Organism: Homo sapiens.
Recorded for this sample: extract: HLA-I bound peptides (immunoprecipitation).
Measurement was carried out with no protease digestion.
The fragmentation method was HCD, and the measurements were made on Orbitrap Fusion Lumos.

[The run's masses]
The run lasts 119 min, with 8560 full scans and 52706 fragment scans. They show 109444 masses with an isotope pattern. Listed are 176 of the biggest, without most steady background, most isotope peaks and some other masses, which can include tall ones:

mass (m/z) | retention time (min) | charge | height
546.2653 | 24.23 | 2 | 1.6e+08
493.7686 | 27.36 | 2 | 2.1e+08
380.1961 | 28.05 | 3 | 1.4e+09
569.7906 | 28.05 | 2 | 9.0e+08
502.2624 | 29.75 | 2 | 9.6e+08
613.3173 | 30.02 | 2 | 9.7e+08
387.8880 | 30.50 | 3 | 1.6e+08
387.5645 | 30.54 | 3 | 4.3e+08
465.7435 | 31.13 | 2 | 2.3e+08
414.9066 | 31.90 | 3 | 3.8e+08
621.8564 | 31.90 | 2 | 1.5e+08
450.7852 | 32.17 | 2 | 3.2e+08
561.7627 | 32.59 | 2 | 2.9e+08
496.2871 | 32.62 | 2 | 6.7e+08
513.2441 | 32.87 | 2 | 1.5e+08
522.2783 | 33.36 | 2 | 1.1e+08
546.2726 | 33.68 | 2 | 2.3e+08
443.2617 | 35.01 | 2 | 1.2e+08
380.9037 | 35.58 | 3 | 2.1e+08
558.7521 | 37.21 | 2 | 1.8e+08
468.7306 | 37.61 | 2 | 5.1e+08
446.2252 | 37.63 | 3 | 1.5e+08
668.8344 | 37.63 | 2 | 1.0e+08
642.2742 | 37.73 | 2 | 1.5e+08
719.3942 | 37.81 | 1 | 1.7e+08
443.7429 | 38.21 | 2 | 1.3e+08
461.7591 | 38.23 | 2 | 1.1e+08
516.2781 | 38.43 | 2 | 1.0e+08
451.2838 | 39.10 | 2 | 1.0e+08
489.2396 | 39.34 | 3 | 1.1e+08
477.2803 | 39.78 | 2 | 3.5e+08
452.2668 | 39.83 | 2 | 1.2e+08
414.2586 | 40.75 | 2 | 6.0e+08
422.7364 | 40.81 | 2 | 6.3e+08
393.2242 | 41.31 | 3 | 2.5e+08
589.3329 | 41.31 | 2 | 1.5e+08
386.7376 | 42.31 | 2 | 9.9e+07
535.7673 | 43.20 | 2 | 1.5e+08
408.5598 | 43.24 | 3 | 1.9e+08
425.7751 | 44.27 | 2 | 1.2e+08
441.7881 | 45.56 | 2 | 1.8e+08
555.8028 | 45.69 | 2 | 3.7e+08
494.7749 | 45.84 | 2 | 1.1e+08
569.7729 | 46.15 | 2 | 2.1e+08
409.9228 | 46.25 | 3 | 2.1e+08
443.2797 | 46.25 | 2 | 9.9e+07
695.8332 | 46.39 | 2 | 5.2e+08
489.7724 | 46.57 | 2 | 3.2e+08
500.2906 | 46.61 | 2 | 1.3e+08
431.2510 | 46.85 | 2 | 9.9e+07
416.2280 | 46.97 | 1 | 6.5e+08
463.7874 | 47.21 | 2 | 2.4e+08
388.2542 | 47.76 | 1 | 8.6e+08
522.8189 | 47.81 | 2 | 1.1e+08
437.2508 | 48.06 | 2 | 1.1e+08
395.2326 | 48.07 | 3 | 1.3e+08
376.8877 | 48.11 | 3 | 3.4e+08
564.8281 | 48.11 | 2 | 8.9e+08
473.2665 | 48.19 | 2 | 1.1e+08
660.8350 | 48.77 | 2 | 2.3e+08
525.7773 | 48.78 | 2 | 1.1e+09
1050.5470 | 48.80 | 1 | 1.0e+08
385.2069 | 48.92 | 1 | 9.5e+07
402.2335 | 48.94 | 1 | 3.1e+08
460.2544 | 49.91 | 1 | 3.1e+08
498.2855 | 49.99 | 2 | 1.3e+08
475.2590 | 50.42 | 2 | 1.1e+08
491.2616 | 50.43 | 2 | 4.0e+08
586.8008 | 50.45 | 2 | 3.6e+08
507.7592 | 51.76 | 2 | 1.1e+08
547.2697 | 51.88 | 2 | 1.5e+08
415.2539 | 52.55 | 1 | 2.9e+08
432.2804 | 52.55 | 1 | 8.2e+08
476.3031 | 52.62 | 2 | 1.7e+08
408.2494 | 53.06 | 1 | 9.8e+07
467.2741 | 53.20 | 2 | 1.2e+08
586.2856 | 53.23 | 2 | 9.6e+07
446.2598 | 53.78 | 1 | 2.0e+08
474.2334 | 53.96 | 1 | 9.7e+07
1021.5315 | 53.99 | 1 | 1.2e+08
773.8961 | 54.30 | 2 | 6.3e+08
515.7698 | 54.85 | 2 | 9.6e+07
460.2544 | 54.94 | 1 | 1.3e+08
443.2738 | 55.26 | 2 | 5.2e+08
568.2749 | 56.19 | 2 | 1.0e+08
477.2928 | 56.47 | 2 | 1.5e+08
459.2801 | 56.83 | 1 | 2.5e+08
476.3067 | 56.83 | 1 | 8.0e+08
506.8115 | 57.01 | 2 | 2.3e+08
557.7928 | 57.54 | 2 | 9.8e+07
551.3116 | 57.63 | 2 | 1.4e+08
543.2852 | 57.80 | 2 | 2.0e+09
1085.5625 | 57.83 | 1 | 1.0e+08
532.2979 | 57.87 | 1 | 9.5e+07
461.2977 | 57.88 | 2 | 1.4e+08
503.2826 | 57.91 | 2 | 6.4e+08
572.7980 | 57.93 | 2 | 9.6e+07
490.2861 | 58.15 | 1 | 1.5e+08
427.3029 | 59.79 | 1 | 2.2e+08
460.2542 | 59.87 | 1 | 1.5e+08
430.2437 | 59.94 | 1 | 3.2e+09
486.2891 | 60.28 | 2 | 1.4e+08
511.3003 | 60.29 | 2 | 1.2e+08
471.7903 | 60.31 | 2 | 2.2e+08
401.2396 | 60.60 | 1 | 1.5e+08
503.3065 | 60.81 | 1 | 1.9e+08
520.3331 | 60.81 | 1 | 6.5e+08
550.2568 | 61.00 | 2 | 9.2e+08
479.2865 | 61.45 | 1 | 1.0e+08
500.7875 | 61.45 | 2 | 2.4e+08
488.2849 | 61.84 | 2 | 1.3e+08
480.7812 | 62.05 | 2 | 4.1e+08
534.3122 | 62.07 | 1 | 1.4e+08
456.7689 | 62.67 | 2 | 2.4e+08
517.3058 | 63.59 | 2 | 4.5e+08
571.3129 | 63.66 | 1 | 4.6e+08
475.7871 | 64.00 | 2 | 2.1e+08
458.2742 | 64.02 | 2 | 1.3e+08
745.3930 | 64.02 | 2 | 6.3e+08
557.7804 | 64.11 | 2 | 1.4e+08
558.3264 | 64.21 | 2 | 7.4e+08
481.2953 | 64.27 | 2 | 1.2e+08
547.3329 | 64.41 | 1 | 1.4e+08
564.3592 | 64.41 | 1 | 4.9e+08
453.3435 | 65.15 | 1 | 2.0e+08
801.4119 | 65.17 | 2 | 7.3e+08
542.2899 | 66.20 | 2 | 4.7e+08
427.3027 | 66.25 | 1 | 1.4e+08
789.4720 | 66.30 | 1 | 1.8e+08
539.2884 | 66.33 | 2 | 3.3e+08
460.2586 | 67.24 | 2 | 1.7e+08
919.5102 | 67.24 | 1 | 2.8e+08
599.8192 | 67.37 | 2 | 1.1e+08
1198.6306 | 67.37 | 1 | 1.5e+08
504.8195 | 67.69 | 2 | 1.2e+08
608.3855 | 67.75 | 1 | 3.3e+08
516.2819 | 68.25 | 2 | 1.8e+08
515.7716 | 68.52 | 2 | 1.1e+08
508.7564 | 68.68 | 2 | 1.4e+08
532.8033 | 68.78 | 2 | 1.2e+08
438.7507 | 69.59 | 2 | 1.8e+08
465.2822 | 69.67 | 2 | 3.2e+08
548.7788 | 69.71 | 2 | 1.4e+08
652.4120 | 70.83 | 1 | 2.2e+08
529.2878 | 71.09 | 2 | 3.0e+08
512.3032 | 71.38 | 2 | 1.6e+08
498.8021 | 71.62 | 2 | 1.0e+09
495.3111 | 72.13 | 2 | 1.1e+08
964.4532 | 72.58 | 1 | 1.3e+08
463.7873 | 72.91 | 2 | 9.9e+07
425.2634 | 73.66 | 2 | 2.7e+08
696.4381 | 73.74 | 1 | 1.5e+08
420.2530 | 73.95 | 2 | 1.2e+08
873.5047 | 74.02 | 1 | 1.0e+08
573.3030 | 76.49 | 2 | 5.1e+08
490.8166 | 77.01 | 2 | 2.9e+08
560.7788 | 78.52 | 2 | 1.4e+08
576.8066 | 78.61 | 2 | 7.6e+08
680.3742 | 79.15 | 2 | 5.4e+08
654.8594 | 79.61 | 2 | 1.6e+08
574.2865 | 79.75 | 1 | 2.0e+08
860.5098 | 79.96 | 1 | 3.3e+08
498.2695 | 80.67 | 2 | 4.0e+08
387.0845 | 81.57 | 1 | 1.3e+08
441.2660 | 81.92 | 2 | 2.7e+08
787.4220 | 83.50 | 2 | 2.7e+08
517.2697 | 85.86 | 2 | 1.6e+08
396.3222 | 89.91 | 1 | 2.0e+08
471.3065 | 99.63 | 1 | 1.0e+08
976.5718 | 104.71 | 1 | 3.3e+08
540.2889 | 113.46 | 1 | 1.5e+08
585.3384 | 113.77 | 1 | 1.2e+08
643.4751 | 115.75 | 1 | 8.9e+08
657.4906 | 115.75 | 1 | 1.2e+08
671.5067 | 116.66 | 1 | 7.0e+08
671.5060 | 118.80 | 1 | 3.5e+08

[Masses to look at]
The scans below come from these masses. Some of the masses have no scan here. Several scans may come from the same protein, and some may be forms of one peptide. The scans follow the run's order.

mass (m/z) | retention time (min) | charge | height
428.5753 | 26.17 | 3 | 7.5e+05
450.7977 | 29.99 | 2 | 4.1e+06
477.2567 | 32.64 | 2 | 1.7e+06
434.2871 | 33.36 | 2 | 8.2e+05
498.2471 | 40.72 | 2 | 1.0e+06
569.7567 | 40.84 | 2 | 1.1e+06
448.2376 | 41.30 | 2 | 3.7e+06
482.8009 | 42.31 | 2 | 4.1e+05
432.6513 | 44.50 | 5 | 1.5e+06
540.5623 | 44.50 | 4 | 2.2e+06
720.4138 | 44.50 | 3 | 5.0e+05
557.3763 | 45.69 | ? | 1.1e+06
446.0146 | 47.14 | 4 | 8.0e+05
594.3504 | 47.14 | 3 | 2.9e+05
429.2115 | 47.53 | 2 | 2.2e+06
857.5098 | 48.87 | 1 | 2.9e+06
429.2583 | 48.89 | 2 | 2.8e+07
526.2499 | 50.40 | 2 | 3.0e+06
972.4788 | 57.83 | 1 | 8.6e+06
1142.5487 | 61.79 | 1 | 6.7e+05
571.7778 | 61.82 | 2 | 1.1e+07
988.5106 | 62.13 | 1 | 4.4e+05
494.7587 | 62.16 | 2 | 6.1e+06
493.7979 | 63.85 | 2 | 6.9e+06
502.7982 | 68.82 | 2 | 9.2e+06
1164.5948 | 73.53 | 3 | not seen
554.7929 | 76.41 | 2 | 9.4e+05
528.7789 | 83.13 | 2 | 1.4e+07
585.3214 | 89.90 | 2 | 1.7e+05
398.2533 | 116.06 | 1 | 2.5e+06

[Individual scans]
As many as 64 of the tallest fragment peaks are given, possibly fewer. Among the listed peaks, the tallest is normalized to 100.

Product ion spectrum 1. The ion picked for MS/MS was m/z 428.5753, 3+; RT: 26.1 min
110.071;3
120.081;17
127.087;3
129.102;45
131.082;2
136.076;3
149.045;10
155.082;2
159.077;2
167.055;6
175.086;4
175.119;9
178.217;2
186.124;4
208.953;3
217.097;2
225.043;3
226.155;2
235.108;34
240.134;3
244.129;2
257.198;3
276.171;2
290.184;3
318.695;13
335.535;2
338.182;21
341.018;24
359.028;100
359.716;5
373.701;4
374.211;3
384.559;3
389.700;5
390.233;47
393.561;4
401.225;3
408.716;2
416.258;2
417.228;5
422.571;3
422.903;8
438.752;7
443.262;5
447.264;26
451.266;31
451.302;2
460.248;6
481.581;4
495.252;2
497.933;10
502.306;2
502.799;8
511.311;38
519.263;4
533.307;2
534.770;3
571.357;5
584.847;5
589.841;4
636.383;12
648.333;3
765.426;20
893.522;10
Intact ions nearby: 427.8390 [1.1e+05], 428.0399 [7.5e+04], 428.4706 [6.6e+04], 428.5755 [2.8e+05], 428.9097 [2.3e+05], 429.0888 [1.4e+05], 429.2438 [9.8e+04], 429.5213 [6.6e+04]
Match: DFKKEGKIYR (prob. 0.99)
Identified fragments:
y(9) 3+	390.233
y(8) 2+	511.311
a(2)	235.108
y(3)	451.266
y(7) 2+	447.264
y(2)	338.182
y(6)	765.426
immonium F	120.081
y(5) 2+	318.695
y(5)	636.383
y(7)	893.522
y(1)	175.119
precursor-NH3 3+	422.903
y(8)-NH3 2+	502.799
y(7)-NH3 2+	438.752
internal KKEG	443.262
b(7) 2+	417.228
y(9) 2+	584.847
internal GK	186.124
immonium Y	136.076
b(5)	648.333
internal KK	257.198
y(4) 2+	290.184
precursor-H2O 3+	422.571
y(6)-H2O 2+	374.211
y(8)-H2O 2+	502.306
internal FK	276.171
b(7)-NH3 2+	408.716
internal FKKE	533.307

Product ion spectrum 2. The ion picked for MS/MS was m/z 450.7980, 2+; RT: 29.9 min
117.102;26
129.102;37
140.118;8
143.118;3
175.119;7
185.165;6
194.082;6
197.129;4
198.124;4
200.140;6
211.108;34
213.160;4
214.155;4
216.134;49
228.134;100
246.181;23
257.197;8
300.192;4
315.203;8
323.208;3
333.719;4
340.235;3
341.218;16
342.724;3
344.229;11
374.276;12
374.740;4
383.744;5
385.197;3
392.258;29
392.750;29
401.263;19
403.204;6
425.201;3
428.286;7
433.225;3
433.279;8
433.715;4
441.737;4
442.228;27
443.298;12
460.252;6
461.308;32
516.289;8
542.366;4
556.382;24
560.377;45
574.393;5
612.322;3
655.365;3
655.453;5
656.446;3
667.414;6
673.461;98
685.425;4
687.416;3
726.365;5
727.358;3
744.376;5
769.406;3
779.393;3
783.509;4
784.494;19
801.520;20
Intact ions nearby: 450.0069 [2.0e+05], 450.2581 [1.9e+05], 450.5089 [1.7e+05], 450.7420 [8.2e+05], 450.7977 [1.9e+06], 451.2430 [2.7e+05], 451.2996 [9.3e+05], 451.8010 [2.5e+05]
Match: VQIVSKKV (prob. 0.99)
Identified fragments:
b(2)	228.134
y(6)	673.461
internal SK	216.134
y(5)	560.377
b(2)-NH3	211.108
y(4)	461.308
y(7)-NH3 2+	392.750
b(7) 2+	392.258
y(2)	246.181
y(7)	801.520
y(7) 2+	401.263
y(7)-NH3	784.494
b(3)	341.218
y(3)	374.276
y(4)-H2O	443.298
internal SKK	344.229
internal KK	257.197
internal VSK	315.203
internal IVSK	428.286
a(2)	200.140
internal IV-CO	185.165
y(6)-H2O	655.453
b(7)-NH3 2+	383.744
b(7)	783.509
internal IV	213.160
internal IVS	300.192
internal SK-H2O	198.124
y(5)-H2O	542.366
b(3)-H2O	323.208

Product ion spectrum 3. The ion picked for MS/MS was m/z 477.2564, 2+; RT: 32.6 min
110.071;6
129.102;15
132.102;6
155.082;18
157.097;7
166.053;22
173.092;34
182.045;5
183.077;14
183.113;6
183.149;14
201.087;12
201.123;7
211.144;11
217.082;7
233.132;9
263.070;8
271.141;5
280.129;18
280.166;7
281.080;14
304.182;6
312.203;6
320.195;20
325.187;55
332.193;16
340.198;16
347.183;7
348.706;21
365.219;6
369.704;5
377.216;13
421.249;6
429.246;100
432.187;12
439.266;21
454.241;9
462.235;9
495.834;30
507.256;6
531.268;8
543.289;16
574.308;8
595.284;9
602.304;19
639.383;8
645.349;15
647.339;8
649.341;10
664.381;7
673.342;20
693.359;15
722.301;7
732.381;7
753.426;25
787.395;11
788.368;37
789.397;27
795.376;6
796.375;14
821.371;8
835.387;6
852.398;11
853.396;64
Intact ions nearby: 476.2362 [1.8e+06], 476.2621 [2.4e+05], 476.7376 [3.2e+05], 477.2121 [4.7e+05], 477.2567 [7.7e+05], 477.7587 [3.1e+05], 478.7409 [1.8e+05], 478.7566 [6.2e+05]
Match: EAPLNPKAN (prob. 0.99)
Identified fragments:
y(4)	429.246
internal PLN	325.187
a(2)	173.092
y(7)	753.426
b(3)-H2O	280.129
internal NPK	340.198
y(5)	543.289
y(3)	332.193
b(2)-H2O	183.077
y(7) 2+	377.216
b(2)	201.087
b(5)-H2O	507.256

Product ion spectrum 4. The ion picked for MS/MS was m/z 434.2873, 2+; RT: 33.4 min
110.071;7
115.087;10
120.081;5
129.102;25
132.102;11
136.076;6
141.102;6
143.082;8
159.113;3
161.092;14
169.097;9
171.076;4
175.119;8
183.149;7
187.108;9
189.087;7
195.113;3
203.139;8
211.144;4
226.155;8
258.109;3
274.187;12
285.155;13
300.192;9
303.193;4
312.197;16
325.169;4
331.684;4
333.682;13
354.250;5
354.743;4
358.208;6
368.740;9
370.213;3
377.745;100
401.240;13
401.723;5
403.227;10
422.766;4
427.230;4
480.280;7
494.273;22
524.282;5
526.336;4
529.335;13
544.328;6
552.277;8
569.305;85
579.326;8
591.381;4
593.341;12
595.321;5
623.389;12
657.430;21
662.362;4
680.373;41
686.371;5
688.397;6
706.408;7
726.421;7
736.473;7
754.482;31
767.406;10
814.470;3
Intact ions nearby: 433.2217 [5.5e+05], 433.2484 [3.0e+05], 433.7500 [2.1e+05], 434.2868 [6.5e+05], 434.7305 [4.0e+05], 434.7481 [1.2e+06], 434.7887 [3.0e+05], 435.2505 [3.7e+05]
Match: LPKKPTAI (prob. 0.95)
Identified fragments:
y(7) 2+	377.745
y(7)	754.482
y(6)	657.430
y(5)	529.335
y(4)	401.240
internal PKKPTA	623.389
b(5)-NH3 2+	274.187
y(1)	132.102
b(7) 2+	368.740
y(2)	203.139
b(7)	736.473
a(2)	183.149
internal PKK	354.250
b(2)	211.144

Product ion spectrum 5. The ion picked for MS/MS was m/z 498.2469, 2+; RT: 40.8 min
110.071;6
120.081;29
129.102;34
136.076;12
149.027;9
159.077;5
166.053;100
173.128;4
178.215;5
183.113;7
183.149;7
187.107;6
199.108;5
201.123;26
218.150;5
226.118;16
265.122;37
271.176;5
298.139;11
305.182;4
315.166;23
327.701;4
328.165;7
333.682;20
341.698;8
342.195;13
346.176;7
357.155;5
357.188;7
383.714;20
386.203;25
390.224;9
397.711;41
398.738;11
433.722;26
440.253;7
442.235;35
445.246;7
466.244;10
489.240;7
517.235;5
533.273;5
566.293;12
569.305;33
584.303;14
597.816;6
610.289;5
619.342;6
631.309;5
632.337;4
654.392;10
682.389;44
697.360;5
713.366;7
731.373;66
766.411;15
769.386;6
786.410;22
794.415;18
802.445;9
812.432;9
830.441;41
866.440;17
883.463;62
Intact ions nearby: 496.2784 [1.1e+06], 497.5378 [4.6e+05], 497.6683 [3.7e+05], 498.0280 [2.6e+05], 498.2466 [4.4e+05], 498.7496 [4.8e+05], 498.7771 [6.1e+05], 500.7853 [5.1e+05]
Match: KAADPTFVM(+15.99) (prob. 0.99)
Identified fragments:
y(1)	166.053
b(7)	731.373
b(8)	830.441
y(2)	265.122
immonium F	120.081
y(2)-CH4SO	201.123
b(4)	386.203
b(6)	584.303
b(6)-H2O	566.293
precursor-CH4SO 2+	466.244
b(8)-H2O	812.432
a(8)	802.445
precursor-H2O 2+	489.240
internal PTF	346.176
b(2)-NH3	183.113
b(7)-H2O	713.366
b(7)-H2O 2+	357.188
internal PTF-H2O	328.165
internal PTFV	445.246
y(5)	610.289
b(3)	271.176

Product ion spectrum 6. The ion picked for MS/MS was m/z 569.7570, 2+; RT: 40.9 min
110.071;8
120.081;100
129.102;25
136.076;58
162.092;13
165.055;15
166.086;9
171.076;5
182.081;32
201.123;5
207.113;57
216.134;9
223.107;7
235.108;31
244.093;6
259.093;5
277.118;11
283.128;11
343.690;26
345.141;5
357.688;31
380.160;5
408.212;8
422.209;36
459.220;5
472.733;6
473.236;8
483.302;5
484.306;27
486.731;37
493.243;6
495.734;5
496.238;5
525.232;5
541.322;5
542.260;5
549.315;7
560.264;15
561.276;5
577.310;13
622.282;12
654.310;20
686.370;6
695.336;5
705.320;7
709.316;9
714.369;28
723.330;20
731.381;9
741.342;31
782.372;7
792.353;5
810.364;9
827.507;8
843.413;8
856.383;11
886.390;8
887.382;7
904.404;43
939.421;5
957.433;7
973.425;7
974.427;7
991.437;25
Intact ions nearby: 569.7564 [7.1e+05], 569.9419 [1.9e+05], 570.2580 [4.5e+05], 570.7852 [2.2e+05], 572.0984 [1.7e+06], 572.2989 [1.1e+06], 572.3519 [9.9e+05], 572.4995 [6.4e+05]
Match: FSYSKNETY (prob. 0.99)
Identified fragments:
immonium F	120.081
immonium Y	136.076
a(2)	207.113
y(7)	904.404
y(1)	182.081
y(6)	741.342
b(2)	235.108
y(8)	991.437
y(5)	654.310
y(6)-H2O	723.330
y(2)	283.128
b(7)	856.383
internal SK	216.134
y(7)-H2O	886.390
internal KNET	473.236
y(8)-H2O isotope	974.427
b(8)	957.433
y(8)-H2O	973.425
y(7)-NH3	887.382
internal YSKN	493.243
internal NE	244.093
b(8)-H2O	939.421
internal NET	345.141
internal SKNE	459.220
b(3)-H2O	380.160

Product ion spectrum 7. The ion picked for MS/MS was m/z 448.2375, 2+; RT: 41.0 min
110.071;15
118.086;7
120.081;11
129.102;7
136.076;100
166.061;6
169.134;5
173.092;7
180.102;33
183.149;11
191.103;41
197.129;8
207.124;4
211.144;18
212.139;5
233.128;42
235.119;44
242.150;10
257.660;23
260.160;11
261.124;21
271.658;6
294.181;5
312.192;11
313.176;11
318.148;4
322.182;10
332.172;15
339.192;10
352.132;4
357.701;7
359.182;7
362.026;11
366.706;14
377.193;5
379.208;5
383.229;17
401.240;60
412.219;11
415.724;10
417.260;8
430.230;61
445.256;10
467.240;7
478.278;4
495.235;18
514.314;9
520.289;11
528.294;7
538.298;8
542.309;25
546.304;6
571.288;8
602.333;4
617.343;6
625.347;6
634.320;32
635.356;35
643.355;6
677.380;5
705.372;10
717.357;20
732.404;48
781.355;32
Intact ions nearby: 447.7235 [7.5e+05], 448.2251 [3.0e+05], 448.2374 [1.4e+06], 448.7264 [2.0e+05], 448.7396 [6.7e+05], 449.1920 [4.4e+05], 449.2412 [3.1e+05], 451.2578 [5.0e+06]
Match: YPPHPLTA (prob. 0.99)
Identified fragments:
immonium Y	136.076
y(4)	401.240
y(7)	732.404
internal PH	235.119
a(2)	233.128
y(2)	191.103
y(6)	635.356
internal PPHPL	542.309
b(2)	261.124
internal PL	211.144
b(4)	495.235
y(4)-H2O	383.229
internal PPH	332.172
immonium H	110.071
y(7) 2+	366.706
internal PL-CO	183.149
internal PLT	312.192
y(5)-H2O	520.289
internal PHPL	445.256
b(6)	705.372
y(5)	538.298
y(2)-H2O	173.092
a(4)	467.240
y(7)-H2O 2+	357.701
internal PPHPLT	643.355
y(6)-H2O	617.343
internal PHPLT	546.304
a(6)	677.380
internal PLT-H2O	294.181
internal PH-CO	207.124

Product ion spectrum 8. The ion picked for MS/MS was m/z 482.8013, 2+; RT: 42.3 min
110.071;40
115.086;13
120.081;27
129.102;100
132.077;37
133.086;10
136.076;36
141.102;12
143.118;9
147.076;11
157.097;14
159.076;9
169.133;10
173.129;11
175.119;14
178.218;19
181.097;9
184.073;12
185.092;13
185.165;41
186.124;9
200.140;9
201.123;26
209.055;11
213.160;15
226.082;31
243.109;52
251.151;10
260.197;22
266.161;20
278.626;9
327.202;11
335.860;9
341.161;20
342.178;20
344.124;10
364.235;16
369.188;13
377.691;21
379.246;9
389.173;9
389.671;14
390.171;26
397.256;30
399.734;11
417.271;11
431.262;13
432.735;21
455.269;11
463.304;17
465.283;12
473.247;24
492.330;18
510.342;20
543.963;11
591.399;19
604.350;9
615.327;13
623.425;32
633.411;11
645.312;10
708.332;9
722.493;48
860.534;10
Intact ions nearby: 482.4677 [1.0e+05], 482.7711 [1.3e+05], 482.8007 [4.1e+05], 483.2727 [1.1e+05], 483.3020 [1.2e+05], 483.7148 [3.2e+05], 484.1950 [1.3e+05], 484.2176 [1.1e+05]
Match: NQVLLHKI (prob. 0.98)
Identified fragments:
b(2)	243.109
y(6)	722.493
immonium H	110.071
y(5)	623.425
b(2)-NH3	226.082
y(3)	397.256
y(2)	260.197
b(3)	342.178
y(4)	510.342
y(4)-H2O	492.330
internal VLLH	463.304
internal LLH	364.235
y(7)-NH3 2+	417.271
y(3)-H2O	379.246

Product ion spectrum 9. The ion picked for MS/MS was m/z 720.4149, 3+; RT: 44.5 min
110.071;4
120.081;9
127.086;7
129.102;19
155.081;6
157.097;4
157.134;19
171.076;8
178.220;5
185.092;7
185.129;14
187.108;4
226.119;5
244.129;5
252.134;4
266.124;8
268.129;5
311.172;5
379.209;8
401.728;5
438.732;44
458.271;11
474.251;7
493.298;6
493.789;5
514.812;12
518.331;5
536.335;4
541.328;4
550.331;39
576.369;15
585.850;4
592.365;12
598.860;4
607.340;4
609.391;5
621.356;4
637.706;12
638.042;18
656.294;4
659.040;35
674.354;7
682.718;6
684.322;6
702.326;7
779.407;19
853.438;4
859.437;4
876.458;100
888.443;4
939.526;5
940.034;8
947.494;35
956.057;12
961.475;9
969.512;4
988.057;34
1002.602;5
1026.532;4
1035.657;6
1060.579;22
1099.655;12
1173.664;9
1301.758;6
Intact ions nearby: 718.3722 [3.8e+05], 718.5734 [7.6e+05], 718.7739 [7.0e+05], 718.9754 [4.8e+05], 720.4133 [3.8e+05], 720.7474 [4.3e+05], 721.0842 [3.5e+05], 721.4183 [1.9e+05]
Match: LAPSTM(+15.99)KIKIIAPPERKYS (prob. 0.90)
Identified fragments:
y(7)	876.458
y(7) 2+	438.732
b(10) 2+	550.331
y(17) 3+	659.040
y(8)	947.494
y(17) 2+	988.057
y(9)	1060.579
y(6)	779.407
a(2)	157.134
b(2)	185.129
y(17)-CH4SO 2+	956.057
b(10)	1099.655
y(10)	1173.664
y(16) 2+ isotope	940.034
internal PSTM(+15.99)KI	674.354
y(8) 2+	474.251
internal PS	185.092
b(10)-CH4SO	1035.657
y(18) 3+	682.718
y(11)	1301.758
b(9) 2+	493.789
y(16) 2+	939.526
y(7)-NH3	859.437
b(10)-H2O 2+	541.328
internal PS-CO	157.097

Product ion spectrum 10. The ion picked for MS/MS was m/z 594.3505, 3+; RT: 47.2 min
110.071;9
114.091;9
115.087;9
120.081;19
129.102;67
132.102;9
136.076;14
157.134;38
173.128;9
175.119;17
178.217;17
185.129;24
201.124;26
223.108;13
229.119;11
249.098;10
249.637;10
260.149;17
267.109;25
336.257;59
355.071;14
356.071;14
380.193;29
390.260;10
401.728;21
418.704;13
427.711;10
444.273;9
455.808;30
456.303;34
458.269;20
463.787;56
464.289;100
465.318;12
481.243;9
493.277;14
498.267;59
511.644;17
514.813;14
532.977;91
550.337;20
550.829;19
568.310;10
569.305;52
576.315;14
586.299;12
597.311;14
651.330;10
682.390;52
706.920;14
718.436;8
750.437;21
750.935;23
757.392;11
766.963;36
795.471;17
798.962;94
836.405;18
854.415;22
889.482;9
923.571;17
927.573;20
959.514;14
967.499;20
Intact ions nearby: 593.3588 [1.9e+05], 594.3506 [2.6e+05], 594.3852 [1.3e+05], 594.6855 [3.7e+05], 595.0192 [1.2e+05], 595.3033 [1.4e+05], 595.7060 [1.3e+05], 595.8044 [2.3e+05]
Against scan 9, this peptide measures about 378.19 Da lighter. Shared peaks include that scan's b(2) and b(10) 2+. Shifted by that mass, divided by the ion's charge: scan 9's y(7) to 498.267 (y(4) here), y(7) 2+ to 249.637 (y(4) 2+ here), y(8) to 569.305 (y(5) here), y(9) to 682.390 (y(6) here), y(10) to 795.471 (y(7) here).
Match: LAPSTM(+15.99)KIKIIAPPER (prob. 0.99)
Identified fragments:
y(14) 2+	798.962
y(14) 3+	532.977
y(4)	498.267
y(6)	682.390
y(5)	569.305
a(2)	157.134
y(14)-CH4SO 2+	766.963
b(2)	185.129
y(13) 2+ isotope	750.935
y(13) 2+	750.437
b(10) 2+	550.337
y(8)	923.571
y(7)	795.471
y(1)	175.119
y(12) 2+	706.920
y(4) 2+	249.637
y(4)-NH3	481.243
y(13)-CH4SO 2+	718.436

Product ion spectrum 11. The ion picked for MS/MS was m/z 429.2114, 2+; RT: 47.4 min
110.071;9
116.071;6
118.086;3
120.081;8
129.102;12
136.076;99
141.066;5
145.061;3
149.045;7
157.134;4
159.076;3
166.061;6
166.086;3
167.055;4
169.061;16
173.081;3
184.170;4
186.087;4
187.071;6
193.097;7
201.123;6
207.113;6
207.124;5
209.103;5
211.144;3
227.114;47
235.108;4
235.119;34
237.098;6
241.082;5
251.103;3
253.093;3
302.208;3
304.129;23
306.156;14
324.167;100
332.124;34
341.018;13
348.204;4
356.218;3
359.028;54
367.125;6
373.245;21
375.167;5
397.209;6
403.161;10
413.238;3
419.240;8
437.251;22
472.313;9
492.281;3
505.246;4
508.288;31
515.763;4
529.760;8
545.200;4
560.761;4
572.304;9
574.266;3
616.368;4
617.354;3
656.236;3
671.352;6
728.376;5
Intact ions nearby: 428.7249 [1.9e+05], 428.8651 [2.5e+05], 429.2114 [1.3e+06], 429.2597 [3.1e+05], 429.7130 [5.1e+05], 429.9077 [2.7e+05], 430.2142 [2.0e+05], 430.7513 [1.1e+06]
Match: EGYALPHA (prob. 0.99)
Identified fragments:
y(3)	324.167
immonium Y	136.076
y(2)	227.114
b(3)-H2O	332.124
internal PH	235.119
y(5)	508.288
y(4)	437.251
b(2)-H2O	169.061
y(3)-H2O	306.156
b(4)-H2O	403.161
immonium H	110.071
y(4)-H2O	419.240
internal YA-CO	207.113
y(6)	671.352
b(2)	187.071
y(7)	728.376
y(2)-H2O	209.103
internal PH-CO	207.124
internal YA	235.108
internal LPH	348.204
a(2)	159.076
internal LP	211.144

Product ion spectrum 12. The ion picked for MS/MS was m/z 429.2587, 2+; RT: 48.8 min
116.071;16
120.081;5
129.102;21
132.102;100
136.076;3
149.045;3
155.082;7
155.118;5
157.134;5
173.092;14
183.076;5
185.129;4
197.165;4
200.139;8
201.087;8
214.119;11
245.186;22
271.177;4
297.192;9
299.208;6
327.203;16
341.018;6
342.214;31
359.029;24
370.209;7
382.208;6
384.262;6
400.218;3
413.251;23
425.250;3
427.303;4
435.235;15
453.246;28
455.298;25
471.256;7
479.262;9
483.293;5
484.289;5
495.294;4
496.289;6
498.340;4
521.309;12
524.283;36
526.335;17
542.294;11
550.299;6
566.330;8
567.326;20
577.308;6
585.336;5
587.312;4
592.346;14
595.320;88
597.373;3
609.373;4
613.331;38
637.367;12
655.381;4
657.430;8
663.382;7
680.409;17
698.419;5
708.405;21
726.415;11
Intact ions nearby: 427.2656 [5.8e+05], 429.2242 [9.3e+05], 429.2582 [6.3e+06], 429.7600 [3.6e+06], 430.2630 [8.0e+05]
Match: EAAKAAALL (prob. 0.99)
Identified fragments:
y(1)	132.102
b(7)-H2O	595.320
b(7)	613.331
b(6)-H2O	524.283
internal AAKA	342.214
b(5)-H2O	453.246
y(2)	245.186
b(8)-H2O	708.405
internal AAAL	327.203
a(2)	173.092
b(8)	726.415
internal AAA	214.119
b(6)	542.294
internal AK	200.139
b(2)	201.087
y(7)	657.430
b(5)	471.256
b(4)-H2O	382.208
a(7)	585.336
internal AL-CO	157.134
b(2)-H2O	183.076
a(8)	698.419
internal AL	185.129
internal AAK	271.177
b(4)	400.218

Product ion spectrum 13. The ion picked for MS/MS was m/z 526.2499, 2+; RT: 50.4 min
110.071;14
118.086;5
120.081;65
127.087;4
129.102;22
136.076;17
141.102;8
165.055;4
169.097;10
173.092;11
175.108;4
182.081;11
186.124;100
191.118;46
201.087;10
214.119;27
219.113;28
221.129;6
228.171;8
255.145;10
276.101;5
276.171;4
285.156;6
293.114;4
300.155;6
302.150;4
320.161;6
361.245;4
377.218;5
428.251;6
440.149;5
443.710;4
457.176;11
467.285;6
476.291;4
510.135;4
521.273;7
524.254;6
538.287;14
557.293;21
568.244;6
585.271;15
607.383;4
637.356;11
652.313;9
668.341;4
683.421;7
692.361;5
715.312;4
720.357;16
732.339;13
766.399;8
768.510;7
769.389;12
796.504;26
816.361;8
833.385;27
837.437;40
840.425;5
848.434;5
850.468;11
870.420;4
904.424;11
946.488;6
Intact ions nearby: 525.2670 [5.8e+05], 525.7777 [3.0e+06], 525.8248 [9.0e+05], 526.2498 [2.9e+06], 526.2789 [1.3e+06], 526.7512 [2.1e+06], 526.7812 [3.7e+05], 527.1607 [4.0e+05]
Match: FATFKM(+15.99)QY (prob. 0.99)
Identified fragments:
immonium F	120.081
a(2)	191.118
b(2)	219.113
y(6)	833.385
immonium Y	136.076
y(4)	585.271
y(5)	732.339
y(6)-CH4SO	769.389
y(7)	904.424
y(3)	457.176
y(1)	182.081
y(6)-NH3	816.361
y(4)-CH4SO	521.273
b(3)	320.161
y(4)-NH3	568.244
internal TFKM(+15.99)	524.254
internal TFK	377.218
y(3)-NH3	440.149
y(7)-CH4SO	840.425
y(7)-H2O 2+	443.710
y(5)-CH4SO	668.341
b(3)-H2O	302.150
y(2)-NH3	293.114
y(5)-NH3	715.312
b(7)	870.420
Probably co-isolated: NVAEVKEYV (2+), giving y(1) 118.086, b(2) 214.119, b(3) 285.156, y(4) 538.287, y(5) 637.356, y(6) 766.399, y(7) 837.437

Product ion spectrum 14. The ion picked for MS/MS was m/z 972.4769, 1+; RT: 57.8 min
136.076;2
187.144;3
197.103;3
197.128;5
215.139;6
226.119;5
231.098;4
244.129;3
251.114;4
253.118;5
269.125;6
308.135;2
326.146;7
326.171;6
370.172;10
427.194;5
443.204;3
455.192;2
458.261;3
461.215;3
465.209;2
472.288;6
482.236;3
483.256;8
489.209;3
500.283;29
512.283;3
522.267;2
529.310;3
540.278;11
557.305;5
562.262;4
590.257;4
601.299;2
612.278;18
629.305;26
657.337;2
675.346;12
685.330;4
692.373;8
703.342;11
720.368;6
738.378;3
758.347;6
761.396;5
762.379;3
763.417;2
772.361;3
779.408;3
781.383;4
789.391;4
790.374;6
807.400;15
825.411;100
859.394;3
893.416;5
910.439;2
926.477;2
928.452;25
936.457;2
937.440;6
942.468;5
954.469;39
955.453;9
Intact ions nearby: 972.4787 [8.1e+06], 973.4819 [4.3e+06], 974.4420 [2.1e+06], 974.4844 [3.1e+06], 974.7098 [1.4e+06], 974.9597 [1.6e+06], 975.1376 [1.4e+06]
Match: LTERGYSF (prob. 0.99)
Identified fragments:
precursor-H2O	954.469
b(4)	500.283
y(5)	629.305
y(5)-NH3	612.278
b(7)	807.400
b(5)-NH3	540.278
b(6)-NH3	703.342
precursor-NH3	955.453
a(6)	692.373
b(4)-NH3	483.256
a(4)	472.288
y(6)	758.347
b(2)	215.139
b(6)	720.368
b(7)-NH3	790.374
b(5)	557.305
y(2)	253.118
internal TE	231.098
b(7)-H2O	789.391
a(7)	779.408
a(2)	187.144
a(5)	529.310
y(7)	859.394
y(4)-H2O	455.192
immonium Y	136.076

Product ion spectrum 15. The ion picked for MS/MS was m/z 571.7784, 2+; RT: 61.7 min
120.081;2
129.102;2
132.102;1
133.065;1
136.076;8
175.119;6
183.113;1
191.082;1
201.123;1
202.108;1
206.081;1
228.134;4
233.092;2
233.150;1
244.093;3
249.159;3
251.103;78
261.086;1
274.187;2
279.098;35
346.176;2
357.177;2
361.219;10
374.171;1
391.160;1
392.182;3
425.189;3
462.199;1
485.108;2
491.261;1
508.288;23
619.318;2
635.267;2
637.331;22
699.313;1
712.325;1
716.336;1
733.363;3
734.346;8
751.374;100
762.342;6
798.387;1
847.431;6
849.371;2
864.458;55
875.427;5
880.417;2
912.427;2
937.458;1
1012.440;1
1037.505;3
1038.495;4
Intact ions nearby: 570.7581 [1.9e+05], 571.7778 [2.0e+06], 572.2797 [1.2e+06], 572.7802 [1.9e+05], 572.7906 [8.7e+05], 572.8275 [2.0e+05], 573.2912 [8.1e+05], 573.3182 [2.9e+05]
Match: DYINEFSVR (prob. 0.99)
Identified fragments:
y(6)	751.374
a(2)	251.103
y(7)	864.458
b(2)	279.098
y(4)	508.288
y(5)	637.331
y(3)	361.219
y(6)-NH3	734.346
immonium Y	136.076
y(7)-NH3	847.431
y(1)	175.119
internal IN	228.134
internal NE	244.093
y(6)-H2O	733.363
b(3)	392.182
y(5)-H2O	619.318
y(2)	274.187
immonium F	120.081
internal INE	357.177
b(5)	635.267
y(4)-NH3	491.261
internal NEF	391.160
b(2)-H2O	261.086
b(3)-H2O	374.171

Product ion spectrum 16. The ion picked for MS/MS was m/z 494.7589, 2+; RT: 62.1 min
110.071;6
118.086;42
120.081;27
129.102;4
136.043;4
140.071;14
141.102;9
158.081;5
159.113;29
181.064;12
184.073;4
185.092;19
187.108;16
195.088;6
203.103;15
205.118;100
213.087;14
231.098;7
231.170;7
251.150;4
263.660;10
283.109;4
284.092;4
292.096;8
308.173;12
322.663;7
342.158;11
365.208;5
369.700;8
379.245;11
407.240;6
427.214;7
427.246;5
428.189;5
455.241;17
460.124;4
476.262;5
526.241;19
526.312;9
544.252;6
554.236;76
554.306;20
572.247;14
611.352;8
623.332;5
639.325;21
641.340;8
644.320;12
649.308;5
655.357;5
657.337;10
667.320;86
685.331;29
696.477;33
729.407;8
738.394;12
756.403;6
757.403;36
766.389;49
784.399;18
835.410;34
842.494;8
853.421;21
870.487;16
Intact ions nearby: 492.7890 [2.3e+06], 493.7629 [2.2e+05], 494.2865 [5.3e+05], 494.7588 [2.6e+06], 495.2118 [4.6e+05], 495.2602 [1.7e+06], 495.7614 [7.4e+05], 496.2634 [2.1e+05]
Match: ETFGHLVSV (prob. 0.99)
Identified fragments:
y(2)	205.118
b(6)-H2O	667.320
b(5)-H2O	554.236
b(7)-H2O	766.389
y(1)	118.086
b(6)	685.331
immonium F	120.081
b(8)-H2O	853.421
b(7)	784.399
internal FGHL	455.241
y(2)-H2O	187.108
a(2)	203.103
b(5)	572.247
b(2)-H2O	213.087
internal GHL	308.173
internal FGH	342.158
a(6)	657.337
y(6)	611.352
b(2)	231.098
b(8)-H2O 2+	427.214
internal GHLV	407.240
a(7)	756.403
internal GH	195.088
immonium H	110.071
a(5)	544.252
internal HL	251.150

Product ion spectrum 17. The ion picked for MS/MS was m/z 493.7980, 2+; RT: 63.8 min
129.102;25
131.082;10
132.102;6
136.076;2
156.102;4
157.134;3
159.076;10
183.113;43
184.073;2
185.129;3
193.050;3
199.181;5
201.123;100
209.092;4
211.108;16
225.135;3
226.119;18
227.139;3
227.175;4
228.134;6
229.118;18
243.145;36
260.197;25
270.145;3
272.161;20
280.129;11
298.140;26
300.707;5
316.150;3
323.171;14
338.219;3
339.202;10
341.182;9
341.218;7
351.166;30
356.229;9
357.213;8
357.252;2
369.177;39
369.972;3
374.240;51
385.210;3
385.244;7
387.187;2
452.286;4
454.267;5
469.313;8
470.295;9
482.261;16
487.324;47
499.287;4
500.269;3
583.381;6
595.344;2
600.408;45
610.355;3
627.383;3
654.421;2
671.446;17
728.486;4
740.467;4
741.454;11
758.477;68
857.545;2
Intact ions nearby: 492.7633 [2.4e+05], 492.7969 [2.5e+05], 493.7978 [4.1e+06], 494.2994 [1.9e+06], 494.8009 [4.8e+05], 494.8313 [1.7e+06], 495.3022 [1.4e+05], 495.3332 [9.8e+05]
Match: EVSALINKL (prob. 0.99)
Identified fragments:
a(2)	201.123
y(7)	758.477
y(3)	374.240
y(4)	487.324
y(5)	600.408
b(4)-H2O	369.177
internal NK	243.145
b(3)-H2O	298.140
y(2)	260.197
internal SAL	272.161
b(2)	229.118
y(6)	671.446
b(5)-H2O	482.261
b(2)-H2O	211.108
y(7)-NH3	741.454
internal SA	159.076
internal SA-CO	131.082
y(3)-H2O	356.229
y(4)-NH3	470.295
y(3)-NH3	357.213
y(4)-H2O	469.313
internal SALI	385.244
internal LIN	341.218
internal IN	228.134
y(1)	132.102
y(5)-NH3	583.381
y(5) 2+	300.707
internal LI-CO	199.181
internal LI	227.175
y(7)-H2O	740.467
internal AL-CO	157.134
b(3)	316.150
internal AL	185.129
b(5)	500.269
b(4)	387.187
y(6)-NH3	654.421
y(8)	857.545
b(6)-H2O	595.344

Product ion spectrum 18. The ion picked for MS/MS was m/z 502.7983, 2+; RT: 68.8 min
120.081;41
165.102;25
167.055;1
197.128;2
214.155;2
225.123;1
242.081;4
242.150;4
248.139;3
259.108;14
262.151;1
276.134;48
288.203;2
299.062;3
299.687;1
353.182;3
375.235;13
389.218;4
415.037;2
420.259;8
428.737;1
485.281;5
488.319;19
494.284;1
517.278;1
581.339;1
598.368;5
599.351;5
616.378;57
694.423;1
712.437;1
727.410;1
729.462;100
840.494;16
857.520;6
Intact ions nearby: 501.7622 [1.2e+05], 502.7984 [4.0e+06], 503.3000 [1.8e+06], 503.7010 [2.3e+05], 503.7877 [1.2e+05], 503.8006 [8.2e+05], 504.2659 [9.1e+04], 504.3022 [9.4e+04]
Match: FQIQISRI (prob. 0.99)
Identified fragments:
y(6)	729.462
y(5)	616.378
b(2)	276.134
immonium F	120.081
y(4)	488.319
y(7)-NH3	840.494
b(2)-NH3	259.108
y(3)	375.235
y(7)-H2O 2+	420.259
y(7)	857.520
y(5)-H2O	598.368
y(5)-NH3	599.351
internal QISR	485.281
internal QI	242.150
b(3)	389.218
a(2)	248.139
y(2)	288.203
internal QI-CO	214.155
precursor-NH3 2+	494.284
y(6)-NH3	712.437
y(5)-H2O 2+	299.687
b(7)-NH3 2+	428.737
b(4)	517.278

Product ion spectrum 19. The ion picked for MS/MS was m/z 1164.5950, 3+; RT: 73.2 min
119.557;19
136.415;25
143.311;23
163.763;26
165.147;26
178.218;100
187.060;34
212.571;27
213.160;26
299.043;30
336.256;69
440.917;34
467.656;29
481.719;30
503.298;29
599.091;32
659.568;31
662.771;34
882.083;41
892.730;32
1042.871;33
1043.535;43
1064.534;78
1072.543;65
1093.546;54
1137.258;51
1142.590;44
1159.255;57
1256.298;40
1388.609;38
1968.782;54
Match: not identified

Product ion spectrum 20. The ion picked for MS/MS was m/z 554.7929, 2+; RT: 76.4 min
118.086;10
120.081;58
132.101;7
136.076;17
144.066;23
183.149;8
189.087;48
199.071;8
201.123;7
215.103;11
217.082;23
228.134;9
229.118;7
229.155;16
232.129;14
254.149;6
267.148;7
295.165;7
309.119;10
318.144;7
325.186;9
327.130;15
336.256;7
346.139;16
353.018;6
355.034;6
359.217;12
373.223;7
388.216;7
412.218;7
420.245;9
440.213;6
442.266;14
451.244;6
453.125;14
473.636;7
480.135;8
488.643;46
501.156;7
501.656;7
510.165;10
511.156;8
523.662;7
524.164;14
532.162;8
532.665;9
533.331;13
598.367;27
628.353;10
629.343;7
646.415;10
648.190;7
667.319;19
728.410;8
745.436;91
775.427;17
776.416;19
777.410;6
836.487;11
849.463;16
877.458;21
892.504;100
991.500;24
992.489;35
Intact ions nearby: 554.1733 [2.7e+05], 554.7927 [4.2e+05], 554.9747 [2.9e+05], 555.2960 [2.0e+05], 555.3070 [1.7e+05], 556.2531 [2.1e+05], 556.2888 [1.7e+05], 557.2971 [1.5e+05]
Match: DTFFRPLNV (prob. 0.99)
Identified fragments:
y(7)	892.504
y(6)	745.436
immonium F	120.081
a(2)	189.087
y(5)	598.367
b(8)	991.500
b(2)	217.082
b(7)	877.458
b(5)	667.319
b(3)-H2O	346.139
a(7)	849.463
y(2)	232.129
y(4)	442.266
y(2)-NH3	215.103
y(1)	118.086
internal PLN	325.186
internal LN	228.134
b(2)-H2O	199.071
y(6)-NH3	728.410
y(6) 2+	373.223
internal FFR	451.244

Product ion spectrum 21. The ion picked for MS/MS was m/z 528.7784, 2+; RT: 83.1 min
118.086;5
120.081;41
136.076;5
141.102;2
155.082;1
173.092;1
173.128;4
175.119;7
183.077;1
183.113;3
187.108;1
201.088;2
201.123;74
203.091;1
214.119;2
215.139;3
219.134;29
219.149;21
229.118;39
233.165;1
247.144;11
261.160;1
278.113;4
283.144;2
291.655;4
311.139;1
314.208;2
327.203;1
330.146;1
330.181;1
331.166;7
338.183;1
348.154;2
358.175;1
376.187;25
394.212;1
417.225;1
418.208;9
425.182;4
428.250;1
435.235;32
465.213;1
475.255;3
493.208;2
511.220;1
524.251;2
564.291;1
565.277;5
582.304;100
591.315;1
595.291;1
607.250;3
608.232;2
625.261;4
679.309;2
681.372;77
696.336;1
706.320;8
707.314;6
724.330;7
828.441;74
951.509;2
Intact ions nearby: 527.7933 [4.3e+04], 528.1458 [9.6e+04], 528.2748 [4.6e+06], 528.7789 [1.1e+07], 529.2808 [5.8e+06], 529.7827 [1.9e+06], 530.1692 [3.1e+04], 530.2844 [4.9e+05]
Match: DLFVFPYR (prob. 0.95)
Identified fragments:
y(4)	582.304
y(5)	681.372
a(2)	201.123
y(6)	828.441
immonium F	120.081
b(2)	229.118
y(3)	435.235
b(3)	376.187
internal FV-CO	219.149
internal FV	247.144
y(3)-NH3	418.208
y(1)	175.119
y(4)-NH3	565.277
immonium Y	136.076
y(4) 2+	291.655
b(4)	475.255
y(4)-NH3 2+	283.144
y(4)-H2O	564.291
internal LF-CO	233.165
b(3)-H2O	358.175
y(2)	338.183
internal FVF	394.212
y(3)-H2O	417.225
internal LF	261.160

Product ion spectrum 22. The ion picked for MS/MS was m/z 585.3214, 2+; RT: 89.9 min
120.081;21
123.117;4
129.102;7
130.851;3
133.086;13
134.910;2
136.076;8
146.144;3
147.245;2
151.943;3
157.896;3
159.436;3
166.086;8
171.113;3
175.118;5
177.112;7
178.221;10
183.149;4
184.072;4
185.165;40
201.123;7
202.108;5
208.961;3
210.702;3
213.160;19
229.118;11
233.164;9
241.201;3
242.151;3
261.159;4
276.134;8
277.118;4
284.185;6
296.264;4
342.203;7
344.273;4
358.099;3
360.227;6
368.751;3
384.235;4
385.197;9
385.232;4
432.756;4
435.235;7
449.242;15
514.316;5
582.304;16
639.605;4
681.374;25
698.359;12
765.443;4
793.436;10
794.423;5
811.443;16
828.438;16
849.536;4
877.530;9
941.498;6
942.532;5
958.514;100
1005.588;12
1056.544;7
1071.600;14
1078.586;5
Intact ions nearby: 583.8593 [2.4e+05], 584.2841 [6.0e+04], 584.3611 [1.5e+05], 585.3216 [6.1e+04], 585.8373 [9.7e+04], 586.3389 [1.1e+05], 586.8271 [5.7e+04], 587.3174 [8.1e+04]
Against scan 21, this peptide measures about 113.09 Da heavier. The peaks in common include that scan's y(1), y(3), y(4), y(5) and y(6). Moved by the same mass: scan 21's b(2) to 342.203 (b(3) here).
Match: LDLFVFPYR (prob. 0.99)
Identified fragments:
y(5)	681.374
immonium F	120.081
y(4)	582.304
y(6)	828.438
b(2)	229.118
immonium Y	136.076
y(3)	435.235
a(2)	201.123
y(8)	1056.544
b(3)	342.203
internal LFV	360.227
y(1)	175.118

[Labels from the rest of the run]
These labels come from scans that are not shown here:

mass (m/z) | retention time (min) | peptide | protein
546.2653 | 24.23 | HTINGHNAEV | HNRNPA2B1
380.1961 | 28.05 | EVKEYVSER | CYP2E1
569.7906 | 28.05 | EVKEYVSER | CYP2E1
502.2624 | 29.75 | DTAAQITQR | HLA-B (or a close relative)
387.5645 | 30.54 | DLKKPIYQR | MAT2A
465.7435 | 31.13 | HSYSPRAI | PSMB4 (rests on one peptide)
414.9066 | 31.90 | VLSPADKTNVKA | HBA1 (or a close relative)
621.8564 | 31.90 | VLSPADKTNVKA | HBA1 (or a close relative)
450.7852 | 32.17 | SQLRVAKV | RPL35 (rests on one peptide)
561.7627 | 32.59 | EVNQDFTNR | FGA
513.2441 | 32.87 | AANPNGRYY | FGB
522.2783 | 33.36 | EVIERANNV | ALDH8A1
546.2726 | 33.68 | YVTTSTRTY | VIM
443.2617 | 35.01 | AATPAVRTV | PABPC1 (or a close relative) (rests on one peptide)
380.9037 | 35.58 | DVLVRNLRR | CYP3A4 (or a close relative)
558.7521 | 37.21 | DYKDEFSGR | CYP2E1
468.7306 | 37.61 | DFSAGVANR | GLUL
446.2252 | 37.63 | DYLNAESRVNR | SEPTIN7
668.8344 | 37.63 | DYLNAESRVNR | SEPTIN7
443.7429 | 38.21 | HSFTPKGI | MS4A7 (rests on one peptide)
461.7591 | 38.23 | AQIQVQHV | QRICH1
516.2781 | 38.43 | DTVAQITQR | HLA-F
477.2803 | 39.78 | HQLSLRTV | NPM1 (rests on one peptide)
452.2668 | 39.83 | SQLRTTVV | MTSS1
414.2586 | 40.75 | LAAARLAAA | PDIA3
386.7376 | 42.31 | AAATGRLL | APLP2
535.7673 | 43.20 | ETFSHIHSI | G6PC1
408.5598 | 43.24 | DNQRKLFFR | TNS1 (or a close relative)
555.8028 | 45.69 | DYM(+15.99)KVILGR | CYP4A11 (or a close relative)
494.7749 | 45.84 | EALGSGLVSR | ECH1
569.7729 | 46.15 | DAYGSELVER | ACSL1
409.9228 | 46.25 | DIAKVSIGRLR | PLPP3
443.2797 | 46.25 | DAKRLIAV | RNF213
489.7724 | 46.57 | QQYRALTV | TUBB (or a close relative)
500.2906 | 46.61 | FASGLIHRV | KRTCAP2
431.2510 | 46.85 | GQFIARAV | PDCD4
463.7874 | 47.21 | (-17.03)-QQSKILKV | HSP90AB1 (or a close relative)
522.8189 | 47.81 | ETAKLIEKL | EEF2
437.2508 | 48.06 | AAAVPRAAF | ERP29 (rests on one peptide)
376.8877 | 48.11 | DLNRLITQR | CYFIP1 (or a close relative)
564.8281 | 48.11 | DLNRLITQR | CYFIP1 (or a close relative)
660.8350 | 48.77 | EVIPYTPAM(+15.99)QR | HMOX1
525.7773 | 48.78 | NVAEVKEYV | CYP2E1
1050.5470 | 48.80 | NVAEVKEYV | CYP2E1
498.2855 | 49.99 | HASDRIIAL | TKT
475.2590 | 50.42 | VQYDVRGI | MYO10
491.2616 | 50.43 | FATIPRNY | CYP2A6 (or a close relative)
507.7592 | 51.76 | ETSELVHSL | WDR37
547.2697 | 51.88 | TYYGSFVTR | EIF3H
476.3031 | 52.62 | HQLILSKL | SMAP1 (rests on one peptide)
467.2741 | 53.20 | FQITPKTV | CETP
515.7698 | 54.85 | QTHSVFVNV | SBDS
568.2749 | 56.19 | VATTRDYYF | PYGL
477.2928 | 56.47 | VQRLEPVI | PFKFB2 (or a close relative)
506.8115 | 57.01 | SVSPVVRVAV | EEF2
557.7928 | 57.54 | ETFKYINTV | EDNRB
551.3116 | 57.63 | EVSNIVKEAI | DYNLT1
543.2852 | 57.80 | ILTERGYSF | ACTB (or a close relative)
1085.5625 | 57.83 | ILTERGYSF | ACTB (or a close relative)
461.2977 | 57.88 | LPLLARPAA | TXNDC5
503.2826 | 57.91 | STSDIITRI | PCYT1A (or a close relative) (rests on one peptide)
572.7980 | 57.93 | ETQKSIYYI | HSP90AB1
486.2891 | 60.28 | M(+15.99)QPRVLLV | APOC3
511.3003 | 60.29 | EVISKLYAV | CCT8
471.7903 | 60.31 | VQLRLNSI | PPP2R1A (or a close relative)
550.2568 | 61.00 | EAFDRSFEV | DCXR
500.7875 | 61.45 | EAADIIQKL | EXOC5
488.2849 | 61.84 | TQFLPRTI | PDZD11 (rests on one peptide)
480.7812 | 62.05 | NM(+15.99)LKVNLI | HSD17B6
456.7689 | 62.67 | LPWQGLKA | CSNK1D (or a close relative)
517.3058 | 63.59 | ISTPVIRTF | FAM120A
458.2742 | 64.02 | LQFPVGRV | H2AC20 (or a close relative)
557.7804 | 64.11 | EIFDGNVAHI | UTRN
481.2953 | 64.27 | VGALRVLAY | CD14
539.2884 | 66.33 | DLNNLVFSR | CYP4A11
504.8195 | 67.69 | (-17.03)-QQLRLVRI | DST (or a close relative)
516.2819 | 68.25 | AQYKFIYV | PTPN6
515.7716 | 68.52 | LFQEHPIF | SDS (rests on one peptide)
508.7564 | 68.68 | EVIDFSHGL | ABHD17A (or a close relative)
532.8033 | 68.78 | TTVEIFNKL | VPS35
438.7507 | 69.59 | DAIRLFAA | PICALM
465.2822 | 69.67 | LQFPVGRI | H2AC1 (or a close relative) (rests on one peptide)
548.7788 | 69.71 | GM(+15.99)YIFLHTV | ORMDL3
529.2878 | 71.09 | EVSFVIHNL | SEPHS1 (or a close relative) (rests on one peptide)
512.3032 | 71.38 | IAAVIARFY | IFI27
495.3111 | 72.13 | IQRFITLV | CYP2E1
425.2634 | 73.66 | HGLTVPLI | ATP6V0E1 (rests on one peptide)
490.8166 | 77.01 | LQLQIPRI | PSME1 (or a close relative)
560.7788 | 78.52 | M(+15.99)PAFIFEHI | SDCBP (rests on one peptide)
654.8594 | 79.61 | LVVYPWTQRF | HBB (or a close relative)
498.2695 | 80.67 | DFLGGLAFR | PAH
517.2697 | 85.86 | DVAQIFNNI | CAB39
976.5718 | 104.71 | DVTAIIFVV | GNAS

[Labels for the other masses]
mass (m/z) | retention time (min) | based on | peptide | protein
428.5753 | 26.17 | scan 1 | DFKKEGKIYR | UBXN4
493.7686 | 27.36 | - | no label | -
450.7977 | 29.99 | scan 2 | VQIVSKKV | MAP4
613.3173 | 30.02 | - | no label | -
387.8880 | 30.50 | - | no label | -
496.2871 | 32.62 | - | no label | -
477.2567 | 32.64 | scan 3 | EAPLNPKAN | ACTB (or a close relative)
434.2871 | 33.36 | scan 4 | LPKKPTAI | MAP4
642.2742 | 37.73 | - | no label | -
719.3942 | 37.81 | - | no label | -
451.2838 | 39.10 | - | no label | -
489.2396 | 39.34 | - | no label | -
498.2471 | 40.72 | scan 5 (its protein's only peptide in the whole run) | KAADPTFVM(+15.99) | TTC38 (rests on one peptide)
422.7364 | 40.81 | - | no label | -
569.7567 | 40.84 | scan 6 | FSYSKNETY | C9
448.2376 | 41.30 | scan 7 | YPPHPLTA | PI4KA
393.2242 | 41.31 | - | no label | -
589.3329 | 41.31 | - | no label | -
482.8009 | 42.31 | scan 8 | NQVLLHKI | ZNF274
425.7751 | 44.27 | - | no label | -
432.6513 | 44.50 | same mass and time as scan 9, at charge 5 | LAPSTM(+15.99)KIKIIAPPERKYS | ACTB (or a close relative)
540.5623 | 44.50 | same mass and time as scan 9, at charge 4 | LAPSTM(+15.99)KIKIIAPPERKYS | ACTB (or a close relative)
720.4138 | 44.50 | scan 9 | LAPSTM(+15.99)KIKIIAPPERKYS | ACTB (or a close relative)
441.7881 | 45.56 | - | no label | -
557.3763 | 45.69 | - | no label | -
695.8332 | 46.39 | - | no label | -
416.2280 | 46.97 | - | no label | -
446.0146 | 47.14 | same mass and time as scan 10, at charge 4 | LAPSTM(+15.99)KIKIIAPPER | ACTB (or a close relative)
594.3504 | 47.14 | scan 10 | LAPSTM(+15.99)KIKIIAPPER | ACTB (or a close relative)
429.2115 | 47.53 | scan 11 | EGYALPHA | ACTB (or a close relative)
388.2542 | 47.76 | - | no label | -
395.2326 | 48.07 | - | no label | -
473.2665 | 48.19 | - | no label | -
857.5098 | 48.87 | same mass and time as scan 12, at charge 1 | EAAKAAALL | UBXN4
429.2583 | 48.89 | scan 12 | EAAKAAALL | UBXN4
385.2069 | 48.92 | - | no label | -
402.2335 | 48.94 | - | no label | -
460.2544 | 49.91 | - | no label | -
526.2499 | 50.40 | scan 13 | FATFKM(+15.99)QY | WDR82
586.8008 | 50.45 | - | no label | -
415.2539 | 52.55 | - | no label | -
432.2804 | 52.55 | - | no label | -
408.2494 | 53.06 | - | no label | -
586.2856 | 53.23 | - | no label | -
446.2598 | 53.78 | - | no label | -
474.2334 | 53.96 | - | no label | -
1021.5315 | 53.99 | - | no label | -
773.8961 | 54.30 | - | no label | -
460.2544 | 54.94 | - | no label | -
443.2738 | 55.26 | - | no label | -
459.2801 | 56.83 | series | likely a PEG-type polymer or detergent, in a series 44.026 Da apart in neutral mass | -
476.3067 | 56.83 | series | likely a PEG-type polymer or detergent, in a series 44.026 Da apart in neutral mass | -
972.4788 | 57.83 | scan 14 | LTERGYSF | ACTB (or a close relative)
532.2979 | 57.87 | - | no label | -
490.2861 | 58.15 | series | likely a PEG-type polymer or detergent, in a series 44.026 Da apart in neutral mass | -
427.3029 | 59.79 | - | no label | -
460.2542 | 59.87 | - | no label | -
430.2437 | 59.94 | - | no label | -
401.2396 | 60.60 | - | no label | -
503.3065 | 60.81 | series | likely a PEG-type polymer or detergent, in a series 44.026 Da apart in neutral mass | -
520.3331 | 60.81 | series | likely a PEG-type polymer or detergent, in a series 44.026 Da apart in neutral mass | -
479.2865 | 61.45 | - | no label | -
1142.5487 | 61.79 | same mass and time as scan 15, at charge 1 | DYINEFSVR | C9
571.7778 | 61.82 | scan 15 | DYINEFSVR | C9
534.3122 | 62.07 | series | likely a PEG-type polymer or detergent, in a series 44.026 Da apart in neutral mass | -
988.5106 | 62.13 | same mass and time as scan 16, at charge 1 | ETFGHLVSV | ZNF274
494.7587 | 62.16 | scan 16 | ETFGHLVSV | ZNF274
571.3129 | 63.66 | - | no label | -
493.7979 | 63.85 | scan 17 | EVSALINKL | PI4KA
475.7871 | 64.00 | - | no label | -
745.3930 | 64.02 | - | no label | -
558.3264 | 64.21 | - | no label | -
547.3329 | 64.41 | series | likely a PEG-type polymer or detergent, in a series 44.026 Da apart in neutral mass | -
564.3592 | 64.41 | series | likely a PEG-type polymer or detergent, in a series 44.026 Da apart in neutral mass | -
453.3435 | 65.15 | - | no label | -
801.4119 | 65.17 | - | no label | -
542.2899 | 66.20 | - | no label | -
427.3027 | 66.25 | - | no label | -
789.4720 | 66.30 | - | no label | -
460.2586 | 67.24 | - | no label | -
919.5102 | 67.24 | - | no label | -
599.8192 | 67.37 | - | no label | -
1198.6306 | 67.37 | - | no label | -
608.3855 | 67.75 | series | likely a PEG-type polymer or detergent, in a series 44.026 Da apart in neutral mass | -
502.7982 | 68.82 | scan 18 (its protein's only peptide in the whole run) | FQIQISRI | OSMR (rests on one peptide)
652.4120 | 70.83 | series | likely a PEG-type polymer or detergent, in a series 44.026 Da apart in neutral mass | -
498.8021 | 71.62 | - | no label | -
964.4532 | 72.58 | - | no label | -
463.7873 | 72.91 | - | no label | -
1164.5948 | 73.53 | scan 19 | no label | -
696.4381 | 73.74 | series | likely a PEG-type polymer or detergent, in a series 44.026 Da apart in neutral mass | -
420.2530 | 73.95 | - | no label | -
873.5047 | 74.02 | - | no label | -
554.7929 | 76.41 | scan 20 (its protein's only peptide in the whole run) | DTFFRPLNV | ADAM15 (rests on one peptide)
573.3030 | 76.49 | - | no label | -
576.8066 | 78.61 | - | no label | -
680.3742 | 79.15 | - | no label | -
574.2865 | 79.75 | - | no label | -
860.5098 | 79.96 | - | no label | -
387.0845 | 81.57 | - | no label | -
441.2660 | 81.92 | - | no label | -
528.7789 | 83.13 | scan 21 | DLFVFPYR | PI4KA (or a close relative)
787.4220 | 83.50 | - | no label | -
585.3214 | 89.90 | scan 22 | LDLFVFPYR | PI4KA (or a close relative)
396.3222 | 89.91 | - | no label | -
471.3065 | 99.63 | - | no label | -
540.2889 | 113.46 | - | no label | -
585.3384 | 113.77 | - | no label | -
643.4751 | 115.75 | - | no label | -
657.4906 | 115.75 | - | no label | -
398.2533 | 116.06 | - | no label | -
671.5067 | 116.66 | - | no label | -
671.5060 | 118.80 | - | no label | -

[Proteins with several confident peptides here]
- Scans 1 and 12: 2 peptides of UBX domain-containing protein 4 (UBXN4, Q92575). These scans cover residues 291-299 and 477-486 of its 508 residues.
- Scans 2 and 4: 2 peptides of Microtubule-associated protein 4 (MAP4, P27816). These scans cover residues 830-837 and 992-999 of its 1152 residues.
- Scans 3, 9, 10, 11 and 14: 5 peptides of Actin, cytoplasmic 1 (ACTB, P60709). These scans cover residues 107-115, 167-174, 193-200 and 320-338 of its 375 residues. Each could also come from a close relative.
- Scans 6 and 15: 2 peptides of Complement component C9 (C9, P02748). These scans cover residues 272-280 and 500-508 of its 559 residues.
- Scans 7, 17, 21 and 22: 4 peptides of Phosphatidylinositol 4-kinase alpha (PI4KA, P42356). These scans cover residues 877-885, 1628-1635 and 1877-1885 of its 2102 residues. 2 of the peptides could also come from a close relative.
- Scans 8 and 16: 2 peptides of Neurotrophin receptor-interacting factor homolog (ZNF274, Q96GC6). These scans cover residues 318-326 and 437-444 of its 653 residues.